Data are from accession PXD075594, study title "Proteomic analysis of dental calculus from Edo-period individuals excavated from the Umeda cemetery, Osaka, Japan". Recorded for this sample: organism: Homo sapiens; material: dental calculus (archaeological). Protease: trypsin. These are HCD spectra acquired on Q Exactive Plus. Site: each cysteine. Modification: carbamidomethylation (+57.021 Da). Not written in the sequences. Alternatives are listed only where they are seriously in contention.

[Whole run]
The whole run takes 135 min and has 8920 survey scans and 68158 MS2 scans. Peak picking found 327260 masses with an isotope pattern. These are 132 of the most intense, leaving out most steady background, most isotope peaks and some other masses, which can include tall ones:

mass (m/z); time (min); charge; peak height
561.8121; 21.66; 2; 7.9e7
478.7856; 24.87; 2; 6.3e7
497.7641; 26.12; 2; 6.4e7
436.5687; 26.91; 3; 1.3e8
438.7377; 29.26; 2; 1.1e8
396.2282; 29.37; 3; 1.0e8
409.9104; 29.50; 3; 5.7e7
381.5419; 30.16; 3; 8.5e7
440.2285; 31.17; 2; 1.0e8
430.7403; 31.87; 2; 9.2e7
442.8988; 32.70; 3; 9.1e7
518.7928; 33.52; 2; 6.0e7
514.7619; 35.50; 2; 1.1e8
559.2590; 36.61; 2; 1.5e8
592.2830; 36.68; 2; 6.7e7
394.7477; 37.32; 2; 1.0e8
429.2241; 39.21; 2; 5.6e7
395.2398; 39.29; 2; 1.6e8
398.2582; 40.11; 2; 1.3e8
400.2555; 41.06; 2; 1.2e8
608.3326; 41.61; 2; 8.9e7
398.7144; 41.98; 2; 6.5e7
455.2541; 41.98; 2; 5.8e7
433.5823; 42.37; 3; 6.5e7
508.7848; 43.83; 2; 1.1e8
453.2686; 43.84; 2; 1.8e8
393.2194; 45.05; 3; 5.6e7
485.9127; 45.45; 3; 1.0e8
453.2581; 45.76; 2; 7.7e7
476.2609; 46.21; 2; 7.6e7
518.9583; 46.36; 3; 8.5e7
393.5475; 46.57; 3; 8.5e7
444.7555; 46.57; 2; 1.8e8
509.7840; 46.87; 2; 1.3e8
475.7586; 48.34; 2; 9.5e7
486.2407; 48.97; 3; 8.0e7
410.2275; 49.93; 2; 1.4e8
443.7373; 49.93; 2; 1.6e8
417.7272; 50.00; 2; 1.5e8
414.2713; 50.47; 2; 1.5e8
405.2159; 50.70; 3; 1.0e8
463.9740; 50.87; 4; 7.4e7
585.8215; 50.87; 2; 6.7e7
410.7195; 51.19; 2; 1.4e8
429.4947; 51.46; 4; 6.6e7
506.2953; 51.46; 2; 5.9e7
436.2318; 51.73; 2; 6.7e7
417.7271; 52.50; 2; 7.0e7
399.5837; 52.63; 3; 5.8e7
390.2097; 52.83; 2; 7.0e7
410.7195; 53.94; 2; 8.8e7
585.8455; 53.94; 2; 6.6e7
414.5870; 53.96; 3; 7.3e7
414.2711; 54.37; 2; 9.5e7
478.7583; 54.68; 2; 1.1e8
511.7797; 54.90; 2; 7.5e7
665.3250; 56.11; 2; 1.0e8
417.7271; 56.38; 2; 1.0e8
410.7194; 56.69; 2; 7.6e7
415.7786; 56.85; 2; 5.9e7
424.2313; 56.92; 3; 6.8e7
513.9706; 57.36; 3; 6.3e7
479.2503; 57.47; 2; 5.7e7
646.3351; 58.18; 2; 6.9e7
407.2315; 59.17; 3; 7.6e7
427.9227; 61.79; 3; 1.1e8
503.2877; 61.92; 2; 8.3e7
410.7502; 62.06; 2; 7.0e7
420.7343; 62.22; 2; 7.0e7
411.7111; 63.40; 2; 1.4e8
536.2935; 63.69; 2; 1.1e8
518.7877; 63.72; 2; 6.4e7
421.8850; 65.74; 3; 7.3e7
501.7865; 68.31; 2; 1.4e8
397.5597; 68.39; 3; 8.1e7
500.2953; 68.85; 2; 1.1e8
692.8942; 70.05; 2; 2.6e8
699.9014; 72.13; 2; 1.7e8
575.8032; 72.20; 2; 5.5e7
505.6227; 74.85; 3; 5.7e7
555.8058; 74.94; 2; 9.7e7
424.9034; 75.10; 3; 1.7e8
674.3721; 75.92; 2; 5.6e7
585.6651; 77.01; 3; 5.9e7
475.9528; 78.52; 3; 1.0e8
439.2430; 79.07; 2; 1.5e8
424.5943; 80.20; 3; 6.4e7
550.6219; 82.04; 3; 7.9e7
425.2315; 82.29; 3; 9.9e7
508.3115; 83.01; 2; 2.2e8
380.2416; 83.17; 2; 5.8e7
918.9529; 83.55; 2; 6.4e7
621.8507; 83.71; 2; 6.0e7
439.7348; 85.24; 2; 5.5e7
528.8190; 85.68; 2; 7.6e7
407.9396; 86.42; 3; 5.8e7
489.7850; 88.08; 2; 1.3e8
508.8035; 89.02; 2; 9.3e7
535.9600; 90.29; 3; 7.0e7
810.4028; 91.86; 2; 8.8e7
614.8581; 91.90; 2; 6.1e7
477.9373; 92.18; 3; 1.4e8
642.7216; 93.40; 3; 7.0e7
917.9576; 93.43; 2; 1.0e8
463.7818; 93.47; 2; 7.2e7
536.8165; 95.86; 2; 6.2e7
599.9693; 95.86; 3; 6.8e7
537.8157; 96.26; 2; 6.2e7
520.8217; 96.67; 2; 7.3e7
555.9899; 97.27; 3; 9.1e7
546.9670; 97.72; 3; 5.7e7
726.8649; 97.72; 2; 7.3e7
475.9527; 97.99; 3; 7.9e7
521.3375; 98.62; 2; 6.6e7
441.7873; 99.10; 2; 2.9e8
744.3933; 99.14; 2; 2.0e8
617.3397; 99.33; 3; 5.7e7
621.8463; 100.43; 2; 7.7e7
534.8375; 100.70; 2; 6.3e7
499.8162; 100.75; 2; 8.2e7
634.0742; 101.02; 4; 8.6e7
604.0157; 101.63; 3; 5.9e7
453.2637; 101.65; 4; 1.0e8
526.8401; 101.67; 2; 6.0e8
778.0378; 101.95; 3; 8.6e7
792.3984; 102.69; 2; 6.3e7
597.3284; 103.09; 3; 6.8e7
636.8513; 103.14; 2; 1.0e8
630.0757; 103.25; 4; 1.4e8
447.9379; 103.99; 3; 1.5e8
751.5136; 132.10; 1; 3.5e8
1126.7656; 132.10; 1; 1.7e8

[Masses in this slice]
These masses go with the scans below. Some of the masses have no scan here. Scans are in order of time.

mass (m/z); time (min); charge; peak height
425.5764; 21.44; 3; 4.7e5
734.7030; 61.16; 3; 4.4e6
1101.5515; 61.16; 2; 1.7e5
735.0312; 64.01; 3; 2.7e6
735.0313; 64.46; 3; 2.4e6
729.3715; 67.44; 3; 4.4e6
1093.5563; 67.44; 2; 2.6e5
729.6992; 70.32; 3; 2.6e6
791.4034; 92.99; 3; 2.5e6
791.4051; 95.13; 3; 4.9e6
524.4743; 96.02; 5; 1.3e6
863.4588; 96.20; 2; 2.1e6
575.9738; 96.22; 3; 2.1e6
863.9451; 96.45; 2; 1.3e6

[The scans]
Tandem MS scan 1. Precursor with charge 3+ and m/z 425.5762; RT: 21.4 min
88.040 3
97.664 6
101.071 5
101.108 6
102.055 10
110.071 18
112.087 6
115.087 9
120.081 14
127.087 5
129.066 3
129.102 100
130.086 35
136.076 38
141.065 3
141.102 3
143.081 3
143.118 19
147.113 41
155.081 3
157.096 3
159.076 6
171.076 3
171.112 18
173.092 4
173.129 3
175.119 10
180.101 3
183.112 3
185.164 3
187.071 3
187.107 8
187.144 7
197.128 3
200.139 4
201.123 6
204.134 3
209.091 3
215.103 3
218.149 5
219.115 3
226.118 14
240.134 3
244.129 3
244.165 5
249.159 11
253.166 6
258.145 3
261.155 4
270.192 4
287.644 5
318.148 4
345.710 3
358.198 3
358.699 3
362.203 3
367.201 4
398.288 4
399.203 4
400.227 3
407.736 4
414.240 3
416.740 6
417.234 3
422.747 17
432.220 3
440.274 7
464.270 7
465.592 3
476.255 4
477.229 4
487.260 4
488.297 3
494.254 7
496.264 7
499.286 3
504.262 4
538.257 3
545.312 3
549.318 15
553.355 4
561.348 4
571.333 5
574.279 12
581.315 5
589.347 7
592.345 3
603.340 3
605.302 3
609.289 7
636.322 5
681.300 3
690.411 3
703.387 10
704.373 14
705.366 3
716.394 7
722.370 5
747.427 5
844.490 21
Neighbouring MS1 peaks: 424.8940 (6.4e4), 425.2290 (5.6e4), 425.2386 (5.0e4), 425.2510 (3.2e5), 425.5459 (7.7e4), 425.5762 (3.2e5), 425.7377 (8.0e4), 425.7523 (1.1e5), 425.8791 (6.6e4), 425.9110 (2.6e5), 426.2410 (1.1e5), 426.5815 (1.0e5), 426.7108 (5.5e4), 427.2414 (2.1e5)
Sequences that fit: {"IGIM[Oxidation]PGHIHRK": 0.99}
Matched peaks:
m/z 101.108: Imm-K
m/z 110.071: Imm-H
m/z 112.087: Imm-R-NH3
m/z 129.102: y1-H2O
m/z 130.086: y1-NH3
m/z 143.118: a2
m/z 147.113: y1
m/z 171.112: b2
m/z 318.148: int. GIM[Oxidation]
m/z 345.710: y5^2
m/z 414.240: y7-NH3^2
m/z 422.747: y7^2
m/z 440.274: y3
m/z 496.264: y8^2
m/z 549.318: y10-CH4SO^2
m/z 553.355: y4
m/z 581.315: y10^2
m/z 690.411: y5
m/z 722.370: b7
m/z 747.427: y6
m/z 844.490: y7

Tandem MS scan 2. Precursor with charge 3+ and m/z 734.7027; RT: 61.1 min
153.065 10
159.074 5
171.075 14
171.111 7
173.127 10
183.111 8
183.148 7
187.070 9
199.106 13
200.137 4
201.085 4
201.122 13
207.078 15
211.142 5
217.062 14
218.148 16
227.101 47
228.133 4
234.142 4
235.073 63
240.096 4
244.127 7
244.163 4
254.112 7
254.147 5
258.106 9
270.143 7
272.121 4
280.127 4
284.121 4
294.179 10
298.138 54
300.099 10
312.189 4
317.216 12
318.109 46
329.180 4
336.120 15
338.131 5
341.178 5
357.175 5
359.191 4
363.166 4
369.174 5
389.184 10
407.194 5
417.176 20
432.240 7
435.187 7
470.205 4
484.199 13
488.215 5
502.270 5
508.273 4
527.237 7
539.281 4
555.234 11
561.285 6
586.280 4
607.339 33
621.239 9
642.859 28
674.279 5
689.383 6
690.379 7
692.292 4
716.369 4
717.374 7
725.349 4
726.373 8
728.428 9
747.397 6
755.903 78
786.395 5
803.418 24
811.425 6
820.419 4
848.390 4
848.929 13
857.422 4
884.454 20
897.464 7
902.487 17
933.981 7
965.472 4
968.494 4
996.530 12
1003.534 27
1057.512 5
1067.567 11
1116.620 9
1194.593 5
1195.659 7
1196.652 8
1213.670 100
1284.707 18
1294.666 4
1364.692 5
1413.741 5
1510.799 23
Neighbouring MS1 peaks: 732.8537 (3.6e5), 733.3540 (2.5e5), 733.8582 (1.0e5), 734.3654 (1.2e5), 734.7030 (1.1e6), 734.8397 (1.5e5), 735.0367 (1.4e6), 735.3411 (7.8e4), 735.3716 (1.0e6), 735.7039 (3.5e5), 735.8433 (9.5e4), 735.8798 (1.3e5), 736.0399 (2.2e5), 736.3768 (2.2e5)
Sequences that fit: {"M[Oxidation]STVAGEPEAPLTVNKEDVAK": 0.99}
Matched peaks:
m/z 159.074: int. GE-CO
m/z 171.075: b2-CH4SO
m/z 171.111: int. VA
m/z 183.148: int. PL-CO
m/z 187.070: int. GE
m/z 199.106: int. EP-CO
m/z 200.137: y2-H2O
m/z 201.085: int. EA
m/z 201.122: y2-NH3
m/z 207.078: a2
m/z 211.142: int. PL
m/z 217.062: b2-H2O
m/z 218.148: y2
m/z 227.101: int. EP
m/z 228.133: int. VAG
m/z 235.073: b2
m/z 240.096: int. AGE-H2O
m/z 258.106: int. AGE
m/z 272.121: b3-CH4SO
m/z 280.127: int. PEA-H2O
m/z 284.121: int. GEP
m/z 294.179: int. PLT-H2O
m/z 298.138: int. PEA
m/z 312.189: int. PLT
m/z 317.216: y3
m/z 318.109: b3-H2O
m/z 329.180: int. TVAG
m/z 336.120: b3
m/z 357.175: int. VAGE
m/z 359.191: int. STVA
m/z 407.194: a4
m/z 417.176: b4-H2O
m/z 432.240: y4
m/z 435.187: b4
m/z 488.215: b5-H2O
m/z 502.270: y9^2
m/z 508.273: int. PEAPL
m/z 561.285: y5
m/z 607.339: y11^2
m/z 642.859: y12^2
m/z 674.279: b7-H2O
m/z 689.383: y6
m/z 692.292: b7
m/z 747.397: y14-NH3^2
m/z 755.903: y14^2
m/z 786.395: y7-NH3
m/z 803.418: y7
m/z 811.425: y15-H2O^2
m/z 820.419: y15^2
m/z 848.929: y16^2
m/z 884.454: y17^2
m/z 902.487: y8
m/z 933.981: y18^2
m/z 1003.534: y9
m/z 1116.620: y10
m/z 1195.659: y11-H2O
m/z 1196.652: y11-NH3
m/z 1213.670: y11
m/z 1284.707: y12
m/z 1413.741: y13
m/z 1510.799: y14

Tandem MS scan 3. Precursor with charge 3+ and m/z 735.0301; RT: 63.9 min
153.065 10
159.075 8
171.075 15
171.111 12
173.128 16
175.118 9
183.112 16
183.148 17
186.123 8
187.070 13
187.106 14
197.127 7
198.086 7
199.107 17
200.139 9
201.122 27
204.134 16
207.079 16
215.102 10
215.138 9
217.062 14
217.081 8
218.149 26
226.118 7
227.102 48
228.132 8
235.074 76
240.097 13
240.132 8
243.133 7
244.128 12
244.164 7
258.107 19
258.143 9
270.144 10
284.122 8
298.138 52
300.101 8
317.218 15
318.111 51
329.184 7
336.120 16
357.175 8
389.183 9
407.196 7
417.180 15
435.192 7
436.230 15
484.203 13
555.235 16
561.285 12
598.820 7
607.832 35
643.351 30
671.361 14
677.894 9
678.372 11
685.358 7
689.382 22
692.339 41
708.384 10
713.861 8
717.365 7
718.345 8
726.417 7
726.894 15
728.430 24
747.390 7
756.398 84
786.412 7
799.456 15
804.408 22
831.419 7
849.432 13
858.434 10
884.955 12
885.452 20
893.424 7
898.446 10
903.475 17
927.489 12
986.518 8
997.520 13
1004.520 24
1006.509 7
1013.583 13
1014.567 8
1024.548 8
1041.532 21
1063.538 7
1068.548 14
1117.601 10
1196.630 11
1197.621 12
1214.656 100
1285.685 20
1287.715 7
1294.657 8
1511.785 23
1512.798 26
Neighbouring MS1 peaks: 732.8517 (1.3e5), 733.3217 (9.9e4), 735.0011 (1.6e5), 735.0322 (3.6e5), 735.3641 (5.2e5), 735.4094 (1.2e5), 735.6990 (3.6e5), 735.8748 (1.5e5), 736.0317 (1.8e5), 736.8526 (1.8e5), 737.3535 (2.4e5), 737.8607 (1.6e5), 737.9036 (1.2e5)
Relative to scan 2, the neutral mass is about 0.98 Da heavier. The peaks in common include scan 2's b2, b3, b4, y2, y3, y5 and y6. Shifted by that mass: that scan's y7 to 804.408, y8 to 903.475, y9 to 1004.520, y10 to 1117.601, y11 to 1214.656.
Sequences that fit: {"M[Oxidation]STVAGEPEAPLTVN[Deamidated]KEDVAK": 0.99}
Matched peaks:
m/z 159.075: int. GE-CO
m/z 171.075: b2-CH4SO
m/z 171.111: int. VA
m/z 187.070: int. GE
m/z 187.106: int. VN[Deamidated]-CO
m/z 197.127: int. LT-H2O
m/z 199.107: int. EP-CO
m/z 200.139: y2-H2O
m/z 201.122: y2-NH3
m/z 207.079: a2
m/z 215.102: int. VN[Deamidated]
m/z 215.138: int. LT
m/z 217.062: b2-H2O
m/z 218.149: y2
m/z 227.102: int. EP
m/z 228.132: int. VAG
m/z 235.074: b2
m/z 240.097: int. AGE-H2O
m/z 240.132: int. KE-H2O
m/z 244.128: int. N[Deamidated]K
m/z 258.107: int. AGE
m/z 258.143: int. KE
m/z 284.122: int. GEP
m/z 298.138: int. PEA
m/z 317.218: y3
m/z 318.111: b3-H2O
m/z 336.120: b3
m/z 357.175: int. VAGE
m/z 407.196: a4
m/z 417.180: b4-H2O
m/z 435.192: b4
m/z 561.285: y5
m/z 598.820: y11-H2O^2
m/z 607.832: y11^2
m/z 643.351: y12^2
m/z 671.361: y6-H2O
m/z 689.382: y6
m/z 747.390: y14-H2O^2
m/z 756.398: y14^2
m/z 804.408: y7
m/z 849.432: y16^2
m/z 884.955: y17^2
m/z 885.452: y17^2 13C
m/z 903.475: y8
m/z 986.518: y9-H2O
m/z 1004.520: y9
m/z 1117.601: y10
m/z 1197.621: y11-NH3
m/z 1214.656: y11
m/z 1285.685: y12
m/z 1511.785: y14
m/z 1512.798: y14 13C

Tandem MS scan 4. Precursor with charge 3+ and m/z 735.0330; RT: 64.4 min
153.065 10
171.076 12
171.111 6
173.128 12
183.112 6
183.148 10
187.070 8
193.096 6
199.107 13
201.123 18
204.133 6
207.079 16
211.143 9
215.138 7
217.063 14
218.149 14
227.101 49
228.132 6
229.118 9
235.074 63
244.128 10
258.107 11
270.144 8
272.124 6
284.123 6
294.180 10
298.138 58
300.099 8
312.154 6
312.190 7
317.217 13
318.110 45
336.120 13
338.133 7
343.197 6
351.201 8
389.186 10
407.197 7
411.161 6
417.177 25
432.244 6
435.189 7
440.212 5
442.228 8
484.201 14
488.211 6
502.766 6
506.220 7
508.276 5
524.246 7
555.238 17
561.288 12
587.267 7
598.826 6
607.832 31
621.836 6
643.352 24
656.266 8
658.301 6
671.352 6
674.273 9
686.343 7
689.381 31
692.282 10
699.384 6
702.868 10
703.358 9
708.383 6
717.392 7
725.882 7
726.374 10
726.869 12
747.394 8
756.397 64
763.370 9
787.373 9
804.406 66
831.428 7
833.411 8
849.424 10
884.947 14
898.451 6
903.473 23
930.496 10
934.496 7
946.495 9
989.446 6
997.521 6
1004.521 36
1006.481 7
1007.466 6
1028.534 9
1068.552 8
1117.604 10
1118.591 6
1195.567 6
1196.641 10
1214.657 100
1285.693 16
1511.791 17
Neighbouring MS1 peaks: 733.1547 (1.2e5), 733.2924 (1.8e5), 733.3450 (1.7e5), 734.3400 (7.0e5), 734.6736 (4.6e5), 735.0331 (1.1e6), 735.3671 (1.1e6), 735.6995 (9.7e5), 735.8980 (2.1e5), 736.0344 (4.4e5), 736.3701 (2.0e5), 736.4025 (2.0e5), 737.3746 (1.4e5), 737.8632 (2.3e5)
Same precursor as scan 3 and at about the same time. The peaks in common include that scan's y11, y11^2, y12, y12^2, y14, y14^2, y16^2 and y17^2.
Sequences that fit: {"M[Oxidation]STVAGEPEAPLTVN[Deamidated]KEDVAK": 0.99}
Matched peaks:
m/z 171.076: b2-CH4SO
m/z 171.111: int. VA
m/z 183.148: int. PL-CO
m/z 187.070: int. GE
m/z 199.107: int. EP-CO
m/z 201.123: y2-NH3
m/z 207.079: a2
m/z 211.143: int. PL
m/z 215.138: int. LT
m/z 217.063: b2-H2O
m/z 218.149: y2
m/z 227.101: int. EP
m/z 228.132: int. VAG
m/z 235.074: b2
m/z 244.128: int. N[Deamidated]K
m/z 258.107: int. AGE
m/z 272.124: b3-CH4SO
m/z 284.123: int. GEP
m/z 294.180: int. PLT-H2O
m/z 298.138: int. PEA
m/z 312.190: int. PLT
m/z 317.217: y3
m/z 318.110: b3-H2O
m/z 336.120: b3
m/z 343.197: int. VN[Deamidated]K
m/z 407.197: a4
m/z 417.177: b4-H2O
m/z 432.244: y4
m/z 435.189: b4
m/z 442.228: b5-CH4SO
m/z 488.211: b5-H2O
m/z 502.766: y9^2
m/z 506.220: b5
m/z 508.276: int. PEAPL
m/z 561.288: y5
m/z 598.826: y11-H2O^2
m/z 607.832: y11^2
m/z 643.352: y12^2
m/z 674.273: b7-H2O
m/z 689.381: y6
m/z 747.394: y14-H2O^2
m/z 756.397: y14^2
m/z 787.373: y7-NH3
m/z 804.406: y7
m/z 849.424: y16^2
m/z 884.947: y17^2
m/z 903.473: y8
m/z 1004.521: y9
m/z 1117.604: y10
m/z 1196.641: y11-H2O
m/z 1214.657: y11
m/z 1285.693: y12
m/z 1511.791: y14

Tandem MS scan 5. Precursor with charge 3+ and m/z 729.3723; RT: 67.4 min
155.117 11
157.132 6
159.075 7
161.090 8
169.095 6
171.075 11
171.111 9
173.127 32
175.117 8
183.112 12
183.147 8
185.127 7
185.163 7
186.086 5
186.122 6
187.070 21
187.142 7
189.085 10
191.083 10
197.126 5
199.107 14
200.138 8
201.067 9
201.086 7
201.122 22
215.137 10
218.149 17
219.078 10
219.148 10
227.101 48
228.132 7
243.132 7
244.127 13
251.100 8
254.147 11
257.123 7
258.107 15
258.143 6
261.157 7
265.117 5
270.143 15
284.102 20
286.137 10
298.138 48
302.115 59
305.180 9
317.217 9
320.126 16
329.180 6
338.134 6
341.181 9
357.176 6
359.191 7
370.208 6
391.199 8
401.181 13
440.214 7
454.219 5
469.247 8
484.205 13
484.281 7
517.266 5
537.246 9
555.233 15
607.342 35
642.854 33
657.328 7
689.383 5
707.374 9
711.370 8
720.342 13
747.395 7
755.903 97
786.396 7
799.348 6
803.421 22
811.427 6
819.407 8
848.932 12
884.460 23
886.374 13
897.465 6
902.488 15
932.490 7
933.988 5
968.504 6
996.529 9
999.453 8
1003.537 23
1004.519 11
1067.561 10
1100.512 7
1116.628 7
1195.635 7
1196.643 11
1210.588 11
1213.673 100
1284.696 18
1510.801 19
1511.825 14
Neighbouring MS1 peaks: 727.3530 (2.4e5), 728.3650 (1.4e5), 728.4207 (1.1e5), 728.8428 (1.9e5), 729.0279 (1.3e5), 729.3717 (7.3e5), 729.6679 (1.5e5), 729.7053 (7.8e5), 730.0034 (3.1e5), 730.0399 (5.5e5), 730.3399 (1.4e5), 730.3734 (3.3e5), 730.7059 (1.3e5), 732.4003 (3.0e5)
Relative to scan 2, the neutral mass is about 15.99 Da lighter. The peaks in common include that scan's y11^2, y12, y12^2, y14, y14^2, y16^2, y17^2 and y18^2. Moved by the same mass: scan 2's b2 to 219.078, b3 to 320.126.
Sequences that fit: {"MSTVAGEPEAPLTVNKEDVAK": 0.99}
Matched peaks:
m/z 159.075: int. GE-CO
m/z 161.090: int. ST-CO
m/z 169.095: int. AP
m/z 171.075: int. ST-H2O
m/z 171.111: int. VA
m/z 187.070: int. GE
m/z 187.142: int. LT-CO
m/z 189.085: int. ST
m/z 191.083: a2
m/z 197.126: int. LT-H2O
m/z 199.107: int. EP-CO
m/z 200.138: y2-H2O
m/z 201.067: b2-H2O
m/z 201.086: int. EA
m/z 201.122: y2-NH3
m/z 215.137: int. LT
m/z 218.149: y2
m/z 219.078: b2
m/z 227.101: int. EP
m/z 228.132: int. VAG
m/z 258.107: int. AGE
m/z 258.143: int. KE
m/z 286.137: int. DVA
m/z 298.138: int. PEA
m/z 302.115: b3-H2O
m/z 317.217: y3
m/z 320.126: b3
m/z 329.180: int. TVAG
m/z 357.176: int. VAGE
m/z 359.191: int. STVA
m/z 401.181: b4-H2O
m/z 607.342: y11^2
m/z 642.854: y12^2
m/z 689.383: y6
m/z 707.374: y13^2
m/z 747.395: y14-NH3^2
m/z 755.903: y14^2
m/z 786.396: y7-NH3
m/z 803.421: y7
m/z 811.427: y15-H2O^2
m/z 848.932: y16^2
m/z 884.460: y17^2
m/z 902.488: y8
m/z 933.988: y18^2
m/z 1003.537: y9
m/z 1116.628: y10
m/z 1196.643: y11-NH3
m/z 1213.673: y11
m/z 1284.696: y12
m/z 1510.801: y14

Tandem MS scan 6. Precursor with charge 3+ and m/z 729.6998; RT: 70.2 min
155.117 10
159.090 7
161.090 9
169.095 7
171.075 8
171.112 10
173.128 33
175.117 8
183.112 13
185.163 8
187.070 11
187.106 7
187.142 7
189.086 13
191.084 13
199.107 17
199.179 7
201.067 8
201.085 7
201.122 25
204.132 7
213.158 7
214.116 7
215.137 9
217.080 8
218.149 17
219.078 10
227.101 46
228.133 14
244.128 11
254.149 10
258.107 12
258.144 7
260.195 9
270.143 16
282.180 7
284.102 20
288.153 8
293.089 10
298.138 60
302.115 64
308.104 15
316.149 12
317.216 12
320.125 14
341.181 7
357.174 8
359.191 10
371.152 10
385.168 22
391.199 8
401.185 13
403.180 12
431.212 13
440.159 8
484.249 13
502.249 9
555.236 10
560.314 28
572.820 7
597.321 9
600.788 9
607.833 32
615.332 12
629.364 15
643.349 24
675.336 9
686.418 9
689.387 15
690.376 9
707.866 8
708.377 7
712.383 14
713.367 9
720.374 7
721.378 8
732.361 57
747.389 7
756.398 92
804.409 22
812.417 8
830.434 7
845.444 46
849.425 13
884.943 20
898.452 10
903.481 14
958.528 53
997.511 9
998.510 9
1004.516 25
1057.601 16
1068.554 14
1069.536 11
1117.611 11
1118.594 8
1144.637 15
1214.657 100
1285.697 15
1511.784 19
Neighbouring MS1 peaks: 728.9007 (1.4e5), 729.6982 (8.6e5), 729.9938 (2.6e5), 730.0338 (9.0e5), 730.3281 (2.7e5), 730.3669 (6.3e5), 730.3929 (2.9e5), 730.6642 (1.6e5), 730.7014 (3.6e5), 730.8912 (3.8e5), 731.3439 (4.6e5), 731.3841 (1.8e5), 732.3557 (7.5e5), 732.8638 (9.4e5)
Relative to scan 5, the neutral mass is about 0.98 Da heavier. The peaks in common include scan 5's b2, b3, y2, y3 and y6. Shifted by that mass: that scan's y7 to 804.409, y8 to 903.481, y9 to 1004.516, y10 to 1117.611, y11 to 1214.657.
Sequences that fit: {"MSTVAGEPEAPLTVN[Deamidated]KEDVAK": 0.99}
Matched peaks:
m/z 191.084: a2
m/z 201.067: b2-H2O
m/z 201.122: y2-NH3
m/z 218.149: y2
m/z 219.078: b2
m/z 228.133: int. VAG
m/z 258.107: int. AGE
m/z 270.143: int. STV-H2O
m/z 282.180: int. APL
m/z 288.153: int. STV
m/z 298.138: int. PEA
m/z 302.115: b3-H2O
m/z 316.149: int. TVN[Deamidated]
m/z 317.216: y3
m/z 320.125: b3
m/z 357.174: int. VAGE
m/z 359.191: int. STVA
m/z 401.185: b4-H2O
m/z 607.833: y11^2
m/z 643.349: y12^2
m/z 689.387: y6
m/z 707.866: y13^2
m/z 747.389: y14-H2O^2
m/z 756.398: y14^2
m/z 804.409: y7
m/z 812.417: y15-NH3^2
m/z 849.425: y16^2
m/z 884.943: y17^2
m/z 903.481: y8
m/z 1004.516: y9
m/z 1117.611: y10
m/z 1214.657: y11
m/z 1285.697: y12
m/z 1511.784: y14

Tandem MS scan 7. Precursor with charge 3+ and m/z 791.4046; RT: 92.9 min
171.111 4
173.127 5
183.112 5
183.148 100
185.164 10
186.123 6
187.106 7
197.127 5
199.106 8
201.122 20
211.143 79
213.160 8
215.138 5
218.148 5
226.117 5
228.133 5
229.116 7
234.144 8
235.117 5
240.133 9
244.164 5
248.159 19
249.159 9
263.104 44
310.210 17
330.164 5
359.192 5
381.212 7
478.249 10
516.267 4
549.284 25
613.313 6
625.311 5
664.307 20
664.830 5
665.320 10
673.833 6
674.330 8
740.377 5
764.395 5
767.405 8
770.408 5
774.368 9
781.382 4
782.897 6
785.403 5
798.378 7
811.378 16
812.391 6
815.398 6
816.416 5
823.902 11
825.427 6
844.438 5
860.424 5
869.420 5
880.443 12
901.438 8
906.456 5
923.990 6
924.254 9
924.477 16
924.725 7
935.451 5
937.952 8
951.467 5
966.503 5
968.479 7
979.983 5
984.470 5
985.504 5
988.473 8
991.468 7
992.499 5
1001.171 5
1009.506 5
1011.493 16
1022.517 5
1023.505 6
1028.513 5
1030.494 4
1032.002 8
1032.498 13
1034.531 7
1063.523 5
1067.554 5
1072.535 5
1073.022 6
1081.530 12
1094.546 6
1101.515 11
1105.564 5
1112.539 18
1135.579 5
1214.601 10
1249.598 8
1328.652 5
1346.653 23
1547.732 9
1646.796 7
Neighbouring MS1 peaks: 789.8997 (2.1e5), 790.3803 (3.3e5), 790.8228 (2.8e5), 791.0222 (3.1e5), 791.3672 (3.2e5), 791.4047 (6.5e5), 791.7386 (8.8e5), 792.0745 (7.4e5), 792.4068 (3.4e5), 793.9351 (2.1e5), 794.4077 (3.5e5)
Sequences that fit: {"PIVSTDIVSNPHTSIFDATETK": 0.99}
Matched peaks:
m/z 173.127: int. SI-CO
m/z 183.112: int. SI-H2O
m/z 183.148: a2
m/z 185.164: int. IV-CO
m/z 187.106: int. VS
m/z 201.122: int. SI
m/z 211.143: b2
m/z 213.160: int. IV
m/z 229.116: int. DI
m/z 235.117: int. PH
m/z 248.159: y2
m/z 310.210: b3
m/z 330.164: int. TDI
m/z 359.192: y3-H2O
m/z 478.249: y4
m/z 549.284: y5
m/z 613.313: b6
m/z 625.311: y11^2
m/z 664.307: y6
m/z 664.830: y12-H2O^2
m/z 665.320: y12-NH3^2
m/z 673.833: y12^2
m/z 674.330: y12^2 13C
m/z 774.368: y14^2
m/z 785.403: prec-H2O^3
m/z 811.378: y7
m/z 815.398: y15-NH3^2
m/z 823.902: y15^2
m/z 880.443: y16^2
m/z 906.456: y8-H2O
m/z 937.952: y17^2
m/z 988.473: y18^2
m/z 1009.506: b10-NH3
m/z 1011.493: y9
m/z 1032.002: y19^2
m/z 1032.498: y19^2 13C
m/z 1072.535: y20-H2O^2
m/z 1073.022: y20-NH3^2
m/z 1081.530: y20^2
m/z 1112.539: y10
m/z 1249.598: y11
m/z 1328.652: y12-H2O
m/z 1346.653: y12
m/z 1547.732: y14
m/z 1646.796: y15

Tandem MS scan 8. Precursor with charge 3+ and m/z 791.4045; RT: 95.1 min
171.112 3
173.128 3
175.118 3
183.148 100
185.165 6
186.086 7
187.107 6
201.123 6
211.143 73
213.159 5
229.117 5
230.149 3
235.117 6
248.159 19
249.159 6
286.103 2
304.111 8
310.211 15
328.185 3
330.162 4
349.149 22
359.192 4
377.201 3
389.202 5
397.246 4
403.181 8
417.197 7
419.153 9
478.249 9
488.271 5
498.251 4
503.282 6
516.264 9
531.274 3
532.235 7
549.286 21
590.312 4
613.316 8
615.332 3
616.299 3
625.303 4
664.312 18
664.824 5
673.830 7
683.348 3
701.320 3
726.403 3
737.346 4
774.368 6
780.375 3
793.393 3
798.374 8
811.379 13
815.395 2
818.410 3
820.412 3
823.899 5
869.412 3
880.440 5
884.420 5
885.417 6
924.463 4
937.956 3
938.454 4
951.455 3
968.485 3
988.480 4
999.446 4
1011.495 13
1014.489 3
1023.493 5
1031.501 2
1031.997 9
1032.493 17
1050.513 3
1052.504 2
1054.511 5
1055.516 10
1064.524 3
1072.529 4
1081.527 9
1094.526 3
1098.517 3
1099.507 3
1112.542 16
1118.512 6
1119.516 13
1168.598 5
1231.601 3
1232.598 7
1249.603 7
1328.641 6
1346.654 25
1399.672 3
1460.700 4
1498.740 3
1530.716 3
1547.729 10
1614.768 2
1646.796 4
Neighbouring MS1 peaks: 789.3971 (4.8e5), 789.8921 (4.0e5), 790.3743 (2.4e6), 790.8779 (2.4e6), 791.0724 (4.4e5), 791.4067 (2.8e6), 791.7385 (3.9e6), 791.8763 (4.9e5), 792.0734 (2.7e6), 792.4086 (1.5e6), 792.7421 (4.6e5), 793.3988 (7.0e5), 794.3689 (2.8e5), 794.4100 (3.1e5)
Same precursor as scan 7, but 2 min later. The peaks in common include that scan's y14^2, y15, y15^2, y16^2, y17^2, y18^2, y19^2 and y20^2.
Sequences that fit: {"PIVSTDIVSNPHTSIFDATETK": 0.99}
Matched peaks:
m/z 173.128: int. SI-CO
m/z 183.148: a2
m/z 185.165: int. IV-CO
m/z 187.107: int. VS
m/z 201.123: int. SI
m/z 211.143: b2
m/z 213.159: int. IV
m/z 229.117: int. DI
m/z 230.149: y2-H2O
m/z 235.117: int. PH
m/z 248.159: y2
m/z 286.103: int. STD-H2O
m/z 304.111: int. STD
m/z 310.211: b3
m/z 328.185: int. DIV
m/z 330.162: int. TDI
m/z 359.192: y3-H2O
m/z 377.201: y3
m/z 397.246: b4
m/z 403.181: int. VSTD
m/z 417.197: int. STDI
m/z 478.249: y4
m/z 531.274: y5-H2O
m/z 549.286: y5
m/z 613.316: b6
m/z 616.299: y11-H2O^2
m/z 625.303: y11^2
m/z 664.312: y6
m/z 664.824: y12-H2O^2
m/z 673.830: y12^2
m/z 683.348: int. PHTSIF
m/z 726.403: b7
m/z 774.368: y14^2
m/z 811.379: y7
m/z 815.395: y15-NH3^2
m/z 823.899: y15^2
m/z 880.440: y16^2
m/z 924.463: y8
m/z 937.956: y17^2
m/z 938.454: y17^2 13C
m/z 988.480: y18^2
m/z 1011.495: y9
m/z 1031.997: y19^2
m/z 1032.493: y19^2 13C
m/z 1054.511: b20-NH3^2
m/z 1072.529: y20-H2O^2
m/z 1081.527: y20^2
m/z 1094.526: y10-H2O
m/z 1112.542: y10
m/z 1231.601: y11-H2O
m/z 1249.603: y11
m/z 1328.641: y12-H2O
m/z 1346.654: y12
m/z 1460.700: y13
m/z 1547.729: y14
m/z 1646.796: y15

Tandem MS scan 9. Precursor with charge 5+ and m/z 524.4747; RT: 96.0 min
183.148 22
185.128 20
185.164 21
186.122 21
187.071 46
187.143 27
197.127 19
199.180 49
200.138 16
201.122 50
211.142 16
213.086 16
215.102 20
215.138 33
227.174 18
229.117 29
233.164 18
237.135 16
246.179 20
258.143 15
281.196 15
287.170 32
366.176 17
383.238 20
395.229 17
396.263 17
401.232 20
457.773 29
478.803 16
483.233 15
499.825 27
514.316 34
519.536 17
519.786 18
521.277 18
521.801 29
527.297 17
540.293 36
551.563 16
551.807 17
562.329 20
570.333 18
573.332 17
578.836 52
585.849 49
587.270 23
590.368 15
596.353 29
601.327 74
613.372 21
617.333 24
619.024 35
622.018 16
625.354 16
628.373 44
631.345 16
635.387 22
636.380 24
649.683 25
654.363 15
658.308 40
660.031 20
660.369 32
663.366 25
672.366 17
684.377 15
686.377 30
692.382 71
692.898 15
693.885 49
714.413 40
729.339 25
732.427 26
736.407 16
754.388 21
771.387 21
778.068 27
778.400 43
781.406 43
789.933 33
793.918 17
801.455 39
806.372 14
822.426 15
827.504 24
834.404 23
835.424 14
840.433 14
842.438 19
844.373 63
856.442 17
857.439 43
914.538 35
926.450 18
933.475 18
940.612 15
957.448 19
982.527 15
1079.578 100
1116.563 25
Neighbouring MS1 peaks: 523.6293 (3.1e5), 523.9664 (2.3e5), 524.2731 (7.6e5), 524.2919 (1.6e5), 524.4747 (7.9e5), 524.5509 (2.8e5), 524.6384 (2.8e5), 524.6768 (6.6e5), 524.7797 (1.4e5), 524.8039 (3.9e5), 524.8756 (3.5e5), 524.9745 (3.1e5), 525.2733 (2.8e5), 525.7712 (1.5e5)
Sequences that fit: {"VDAASLRDDIPTFHPGDTLNVHVK picked at isotope +1": 0.85}
Matched peaks:
m/z 215.102: b2
m/z 246.179: y2
m/z 258.143: a3
m/z 383.238: y3
m/z 521.277: y14^3
m/z 540.293: y10^2
m/z 596.353: y5
m/z 754.388: y20^3
m/z 778.068: y21^3
m/z 778.400: y21^3 13C
m/z 781.406: y14^2
m/z 982.527: y9
m/z 1079.578: y10

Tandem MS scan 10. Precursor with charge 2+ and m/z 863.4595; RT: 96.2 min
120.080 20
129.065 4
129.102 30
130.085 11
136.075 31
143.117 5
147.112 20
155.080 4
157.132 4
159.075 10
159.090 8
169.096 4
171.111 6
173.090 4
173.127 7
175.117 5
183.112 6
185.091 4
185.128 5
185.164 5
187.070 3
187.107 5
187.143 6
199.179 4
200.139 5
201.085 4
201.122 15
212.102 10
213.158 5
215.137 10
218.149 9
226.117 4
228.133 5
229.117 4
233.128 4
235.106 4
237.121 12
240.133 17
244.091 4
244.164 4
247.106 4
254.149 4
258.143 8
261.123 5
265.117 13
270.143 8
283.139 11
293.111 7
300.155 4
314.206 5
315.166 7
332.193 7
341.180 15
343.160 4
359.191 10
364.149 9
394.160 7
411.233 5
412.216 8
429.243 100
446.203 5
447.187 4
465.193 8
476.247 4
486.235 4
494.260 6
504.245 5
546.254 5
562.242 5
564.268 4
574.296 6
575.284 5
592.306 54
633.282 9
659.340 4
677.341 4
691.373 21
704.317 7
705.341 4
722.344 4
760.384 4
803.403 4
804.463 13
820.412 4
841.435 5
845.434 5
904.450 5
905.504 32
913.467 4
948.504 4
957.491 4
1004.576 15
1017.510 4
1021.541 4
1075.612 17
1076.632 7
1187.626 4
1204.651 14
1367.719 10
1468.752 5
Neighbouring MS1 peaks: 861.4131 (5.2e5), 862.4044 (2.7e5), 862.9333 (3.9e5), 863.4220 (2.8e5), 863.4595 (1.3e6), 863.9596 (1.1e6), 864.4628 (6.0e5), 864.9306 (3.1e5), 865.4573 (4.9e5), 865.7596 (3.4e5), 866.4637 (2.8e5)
Sequences that fit: {"ASVTYEAVTLVYPNAK": 0.99}
Matched peaks:
m/z 129.102: y1-H2O
m/z 130.085: y1-NH3
m/z 136.075: Imm-Y
m/z 143.117: int. AV-CO
m/z 147.112: y1
m/z 159.075: b2
m/z 169.096: int. SV-H2O
m/z 171.111: int. AV
m/z 173.090: int. EA-CO
m/z 185.164: int. LV-CO
m/z 187.107: int. SV
m/z 187.143: int. TL-CO
m/z 200.139: y2-H2O
m/z 201.085: int. EA
m/z 201.122: y2-NH3
m/z 212.102: int. PN
m/z 213.158: int. LV
m/z 215.137: int. TL
m/z 218.149: y2
m/z 233.128: int. YP-CO
m/z 237.121: int. TY-CO
m/z 240.133: b3-H2O
m/z 247.106: int. TY-H2O
m/z 258.143: b3
m/z 261.123: int. YP
m/z 265.117: int. TY
m/z 283.139: int. PNA
m/z 293.111: int. YE
m/z 300.155: int. EAV
m/z 314.206: int. VTL
m/z 315.166: y3-NH3
m/z 332.193: y3
m/z 341.180: b4-H2O
m/z 359.191: b4
m/z 364.149: int. YEA
m/z 394.160: int. TYE
m/z 411.233: y4-H2O
m/z 412.216: y4-NH3
m/z 429.243: y4
m/z 446.203: int. YPNA
m/z 465.193: int. TYEA
m/z 504.245: b5-H2O
m/z 575.284: y5-NH3
m/z 592.306: y5
m/z 633.282: b6-H2O
m/z 691.373: y6
m/z 704.317: b7-H2O
m/z 804.463: y7
m/z 905.504: y8
m/z 1004.576: y9
m/z 1017.510: b10-H2O
m/z 1075.612: y10
m/z 1187.626: y11-NH3
m/z 1204.651: y11
m/z 1367.719: y12
m/z 1468.752: y13

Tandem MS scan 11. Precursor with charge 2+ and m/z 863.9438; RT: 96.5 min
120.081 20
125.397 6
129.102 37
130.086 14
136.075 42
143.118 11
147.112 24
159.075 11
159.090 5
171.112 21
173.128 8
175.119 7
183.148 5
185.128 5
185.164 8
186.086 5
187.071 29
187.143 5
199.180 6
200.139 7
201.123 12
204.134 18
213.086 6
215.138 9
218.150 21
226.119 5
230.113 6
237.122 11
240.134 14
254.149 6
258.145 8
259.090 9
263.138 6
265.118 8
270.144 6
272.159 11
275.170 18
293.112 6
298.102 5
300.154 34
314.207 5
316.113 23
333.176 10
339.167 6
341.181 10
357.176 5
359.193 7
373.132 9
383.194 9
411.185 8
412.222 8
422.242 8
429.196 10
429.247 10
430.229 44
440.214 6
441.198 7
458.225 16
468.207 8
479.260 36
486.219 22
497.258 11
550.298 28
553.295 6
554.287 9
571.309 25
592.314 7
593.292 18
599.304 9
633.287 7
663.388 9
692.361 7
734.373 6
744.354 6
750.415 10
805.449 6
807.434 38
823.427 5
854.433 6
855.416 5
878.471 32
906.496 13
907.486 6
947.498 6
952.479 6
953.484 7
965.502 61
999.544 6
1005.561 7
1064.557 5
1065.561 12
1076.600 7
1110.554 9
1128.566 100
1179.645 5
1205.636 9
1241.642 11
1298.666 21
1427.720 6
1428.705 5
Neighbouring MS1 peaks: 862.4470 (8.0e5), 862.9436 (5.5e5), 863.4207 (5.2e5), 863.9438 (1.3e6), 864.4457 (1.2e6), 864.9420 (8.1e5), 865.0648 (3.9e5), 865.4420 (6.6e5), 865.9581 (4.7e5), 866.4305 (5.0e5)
Against scan 10, this peptide measures about 0.97 Da heavier. The peaks in common include scan 10's b2, b3, b4, y1 and y2. Moved by the same mass: scan 10's y7 to 805.449, y9 to 1005.561, y10 to 1076.600, y11 to 1205.636.
Sequences that fit: {"ASVTYEAVTLVYPN[Deamidated]AK": 0.99}
Matched peaks:
m/z 129.102: y1-H2O
m/z 130.086: y1-NH3
m/z 136.075: Imm-Y
m/z 147.112: y1
m/z 159.075: b2
m/z 200.139: y2-H2O
m/z 201.123: y2-NH3
m/z 218.150: y2
m/z 240.134: b3-H2O
m/z 254.149: int. AVT-H2O
m/z 258.145: b3
m/z 272.159: int. AVT
m/z 300.154: int. EAV
m/z 314.207: int. VTL
m/z 333.176: y3
m/z 341.181: b4-H2O
m/z 359.193: b4
m/z 412.222: y4-H2O
m/z 430.229: y4
m/z 593.292: y5
m/z 633.287: b6-H2O
m/z 692.361: y6
m/z 805.449: y7
m/z 906.496: y8
m/z 1005.561: y9
m/z 1076.600: y10
m/z 1205.636: y11

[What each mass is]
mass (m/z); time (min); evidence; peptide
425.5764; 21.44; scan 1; IGIM[Oxidation]PGHIHRK
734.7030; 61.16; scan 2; M[Oxidation]STVAGEPEAPLTVNKEDVAK
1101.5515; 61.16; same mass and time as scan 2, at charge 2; M[Oxidation]STVAGEPEAPLTVNKEDVAK
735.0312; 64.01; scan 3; M[Oxidation]STVAGEPEAPLTVN[Deamidated]KEDVAK
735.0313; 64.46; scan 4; M[Oxidation]STVAGEPEAPLTVN[Deamidated]KEDVAK
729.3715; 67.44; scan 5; MSTVAGEPEAPLTVNKEDVAK
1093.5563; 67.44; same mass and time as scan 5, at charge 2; MSTVAGEPEAPLTVNKEDVAK
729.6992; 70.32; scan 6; MSTVAGEPEAPLTVN[Deamidated]KEDVAK
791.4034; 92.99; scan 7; PIVSTDIVSNPHTSIFDATETK
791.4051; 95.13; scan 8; PIVSTDIVSNPHTSIFDATETK
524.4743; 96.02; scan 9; VDAASLRDDIPTFHPGDTLNVHVK picked at isotope +1
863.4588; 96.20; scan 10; ASVTYEAVTLVYPNAK
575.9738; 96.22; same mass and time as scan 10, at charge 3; ASVTYEAVTLVYPNAK
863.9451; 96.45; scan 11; ASVTYEAVTLVYPN[Deamidated]AK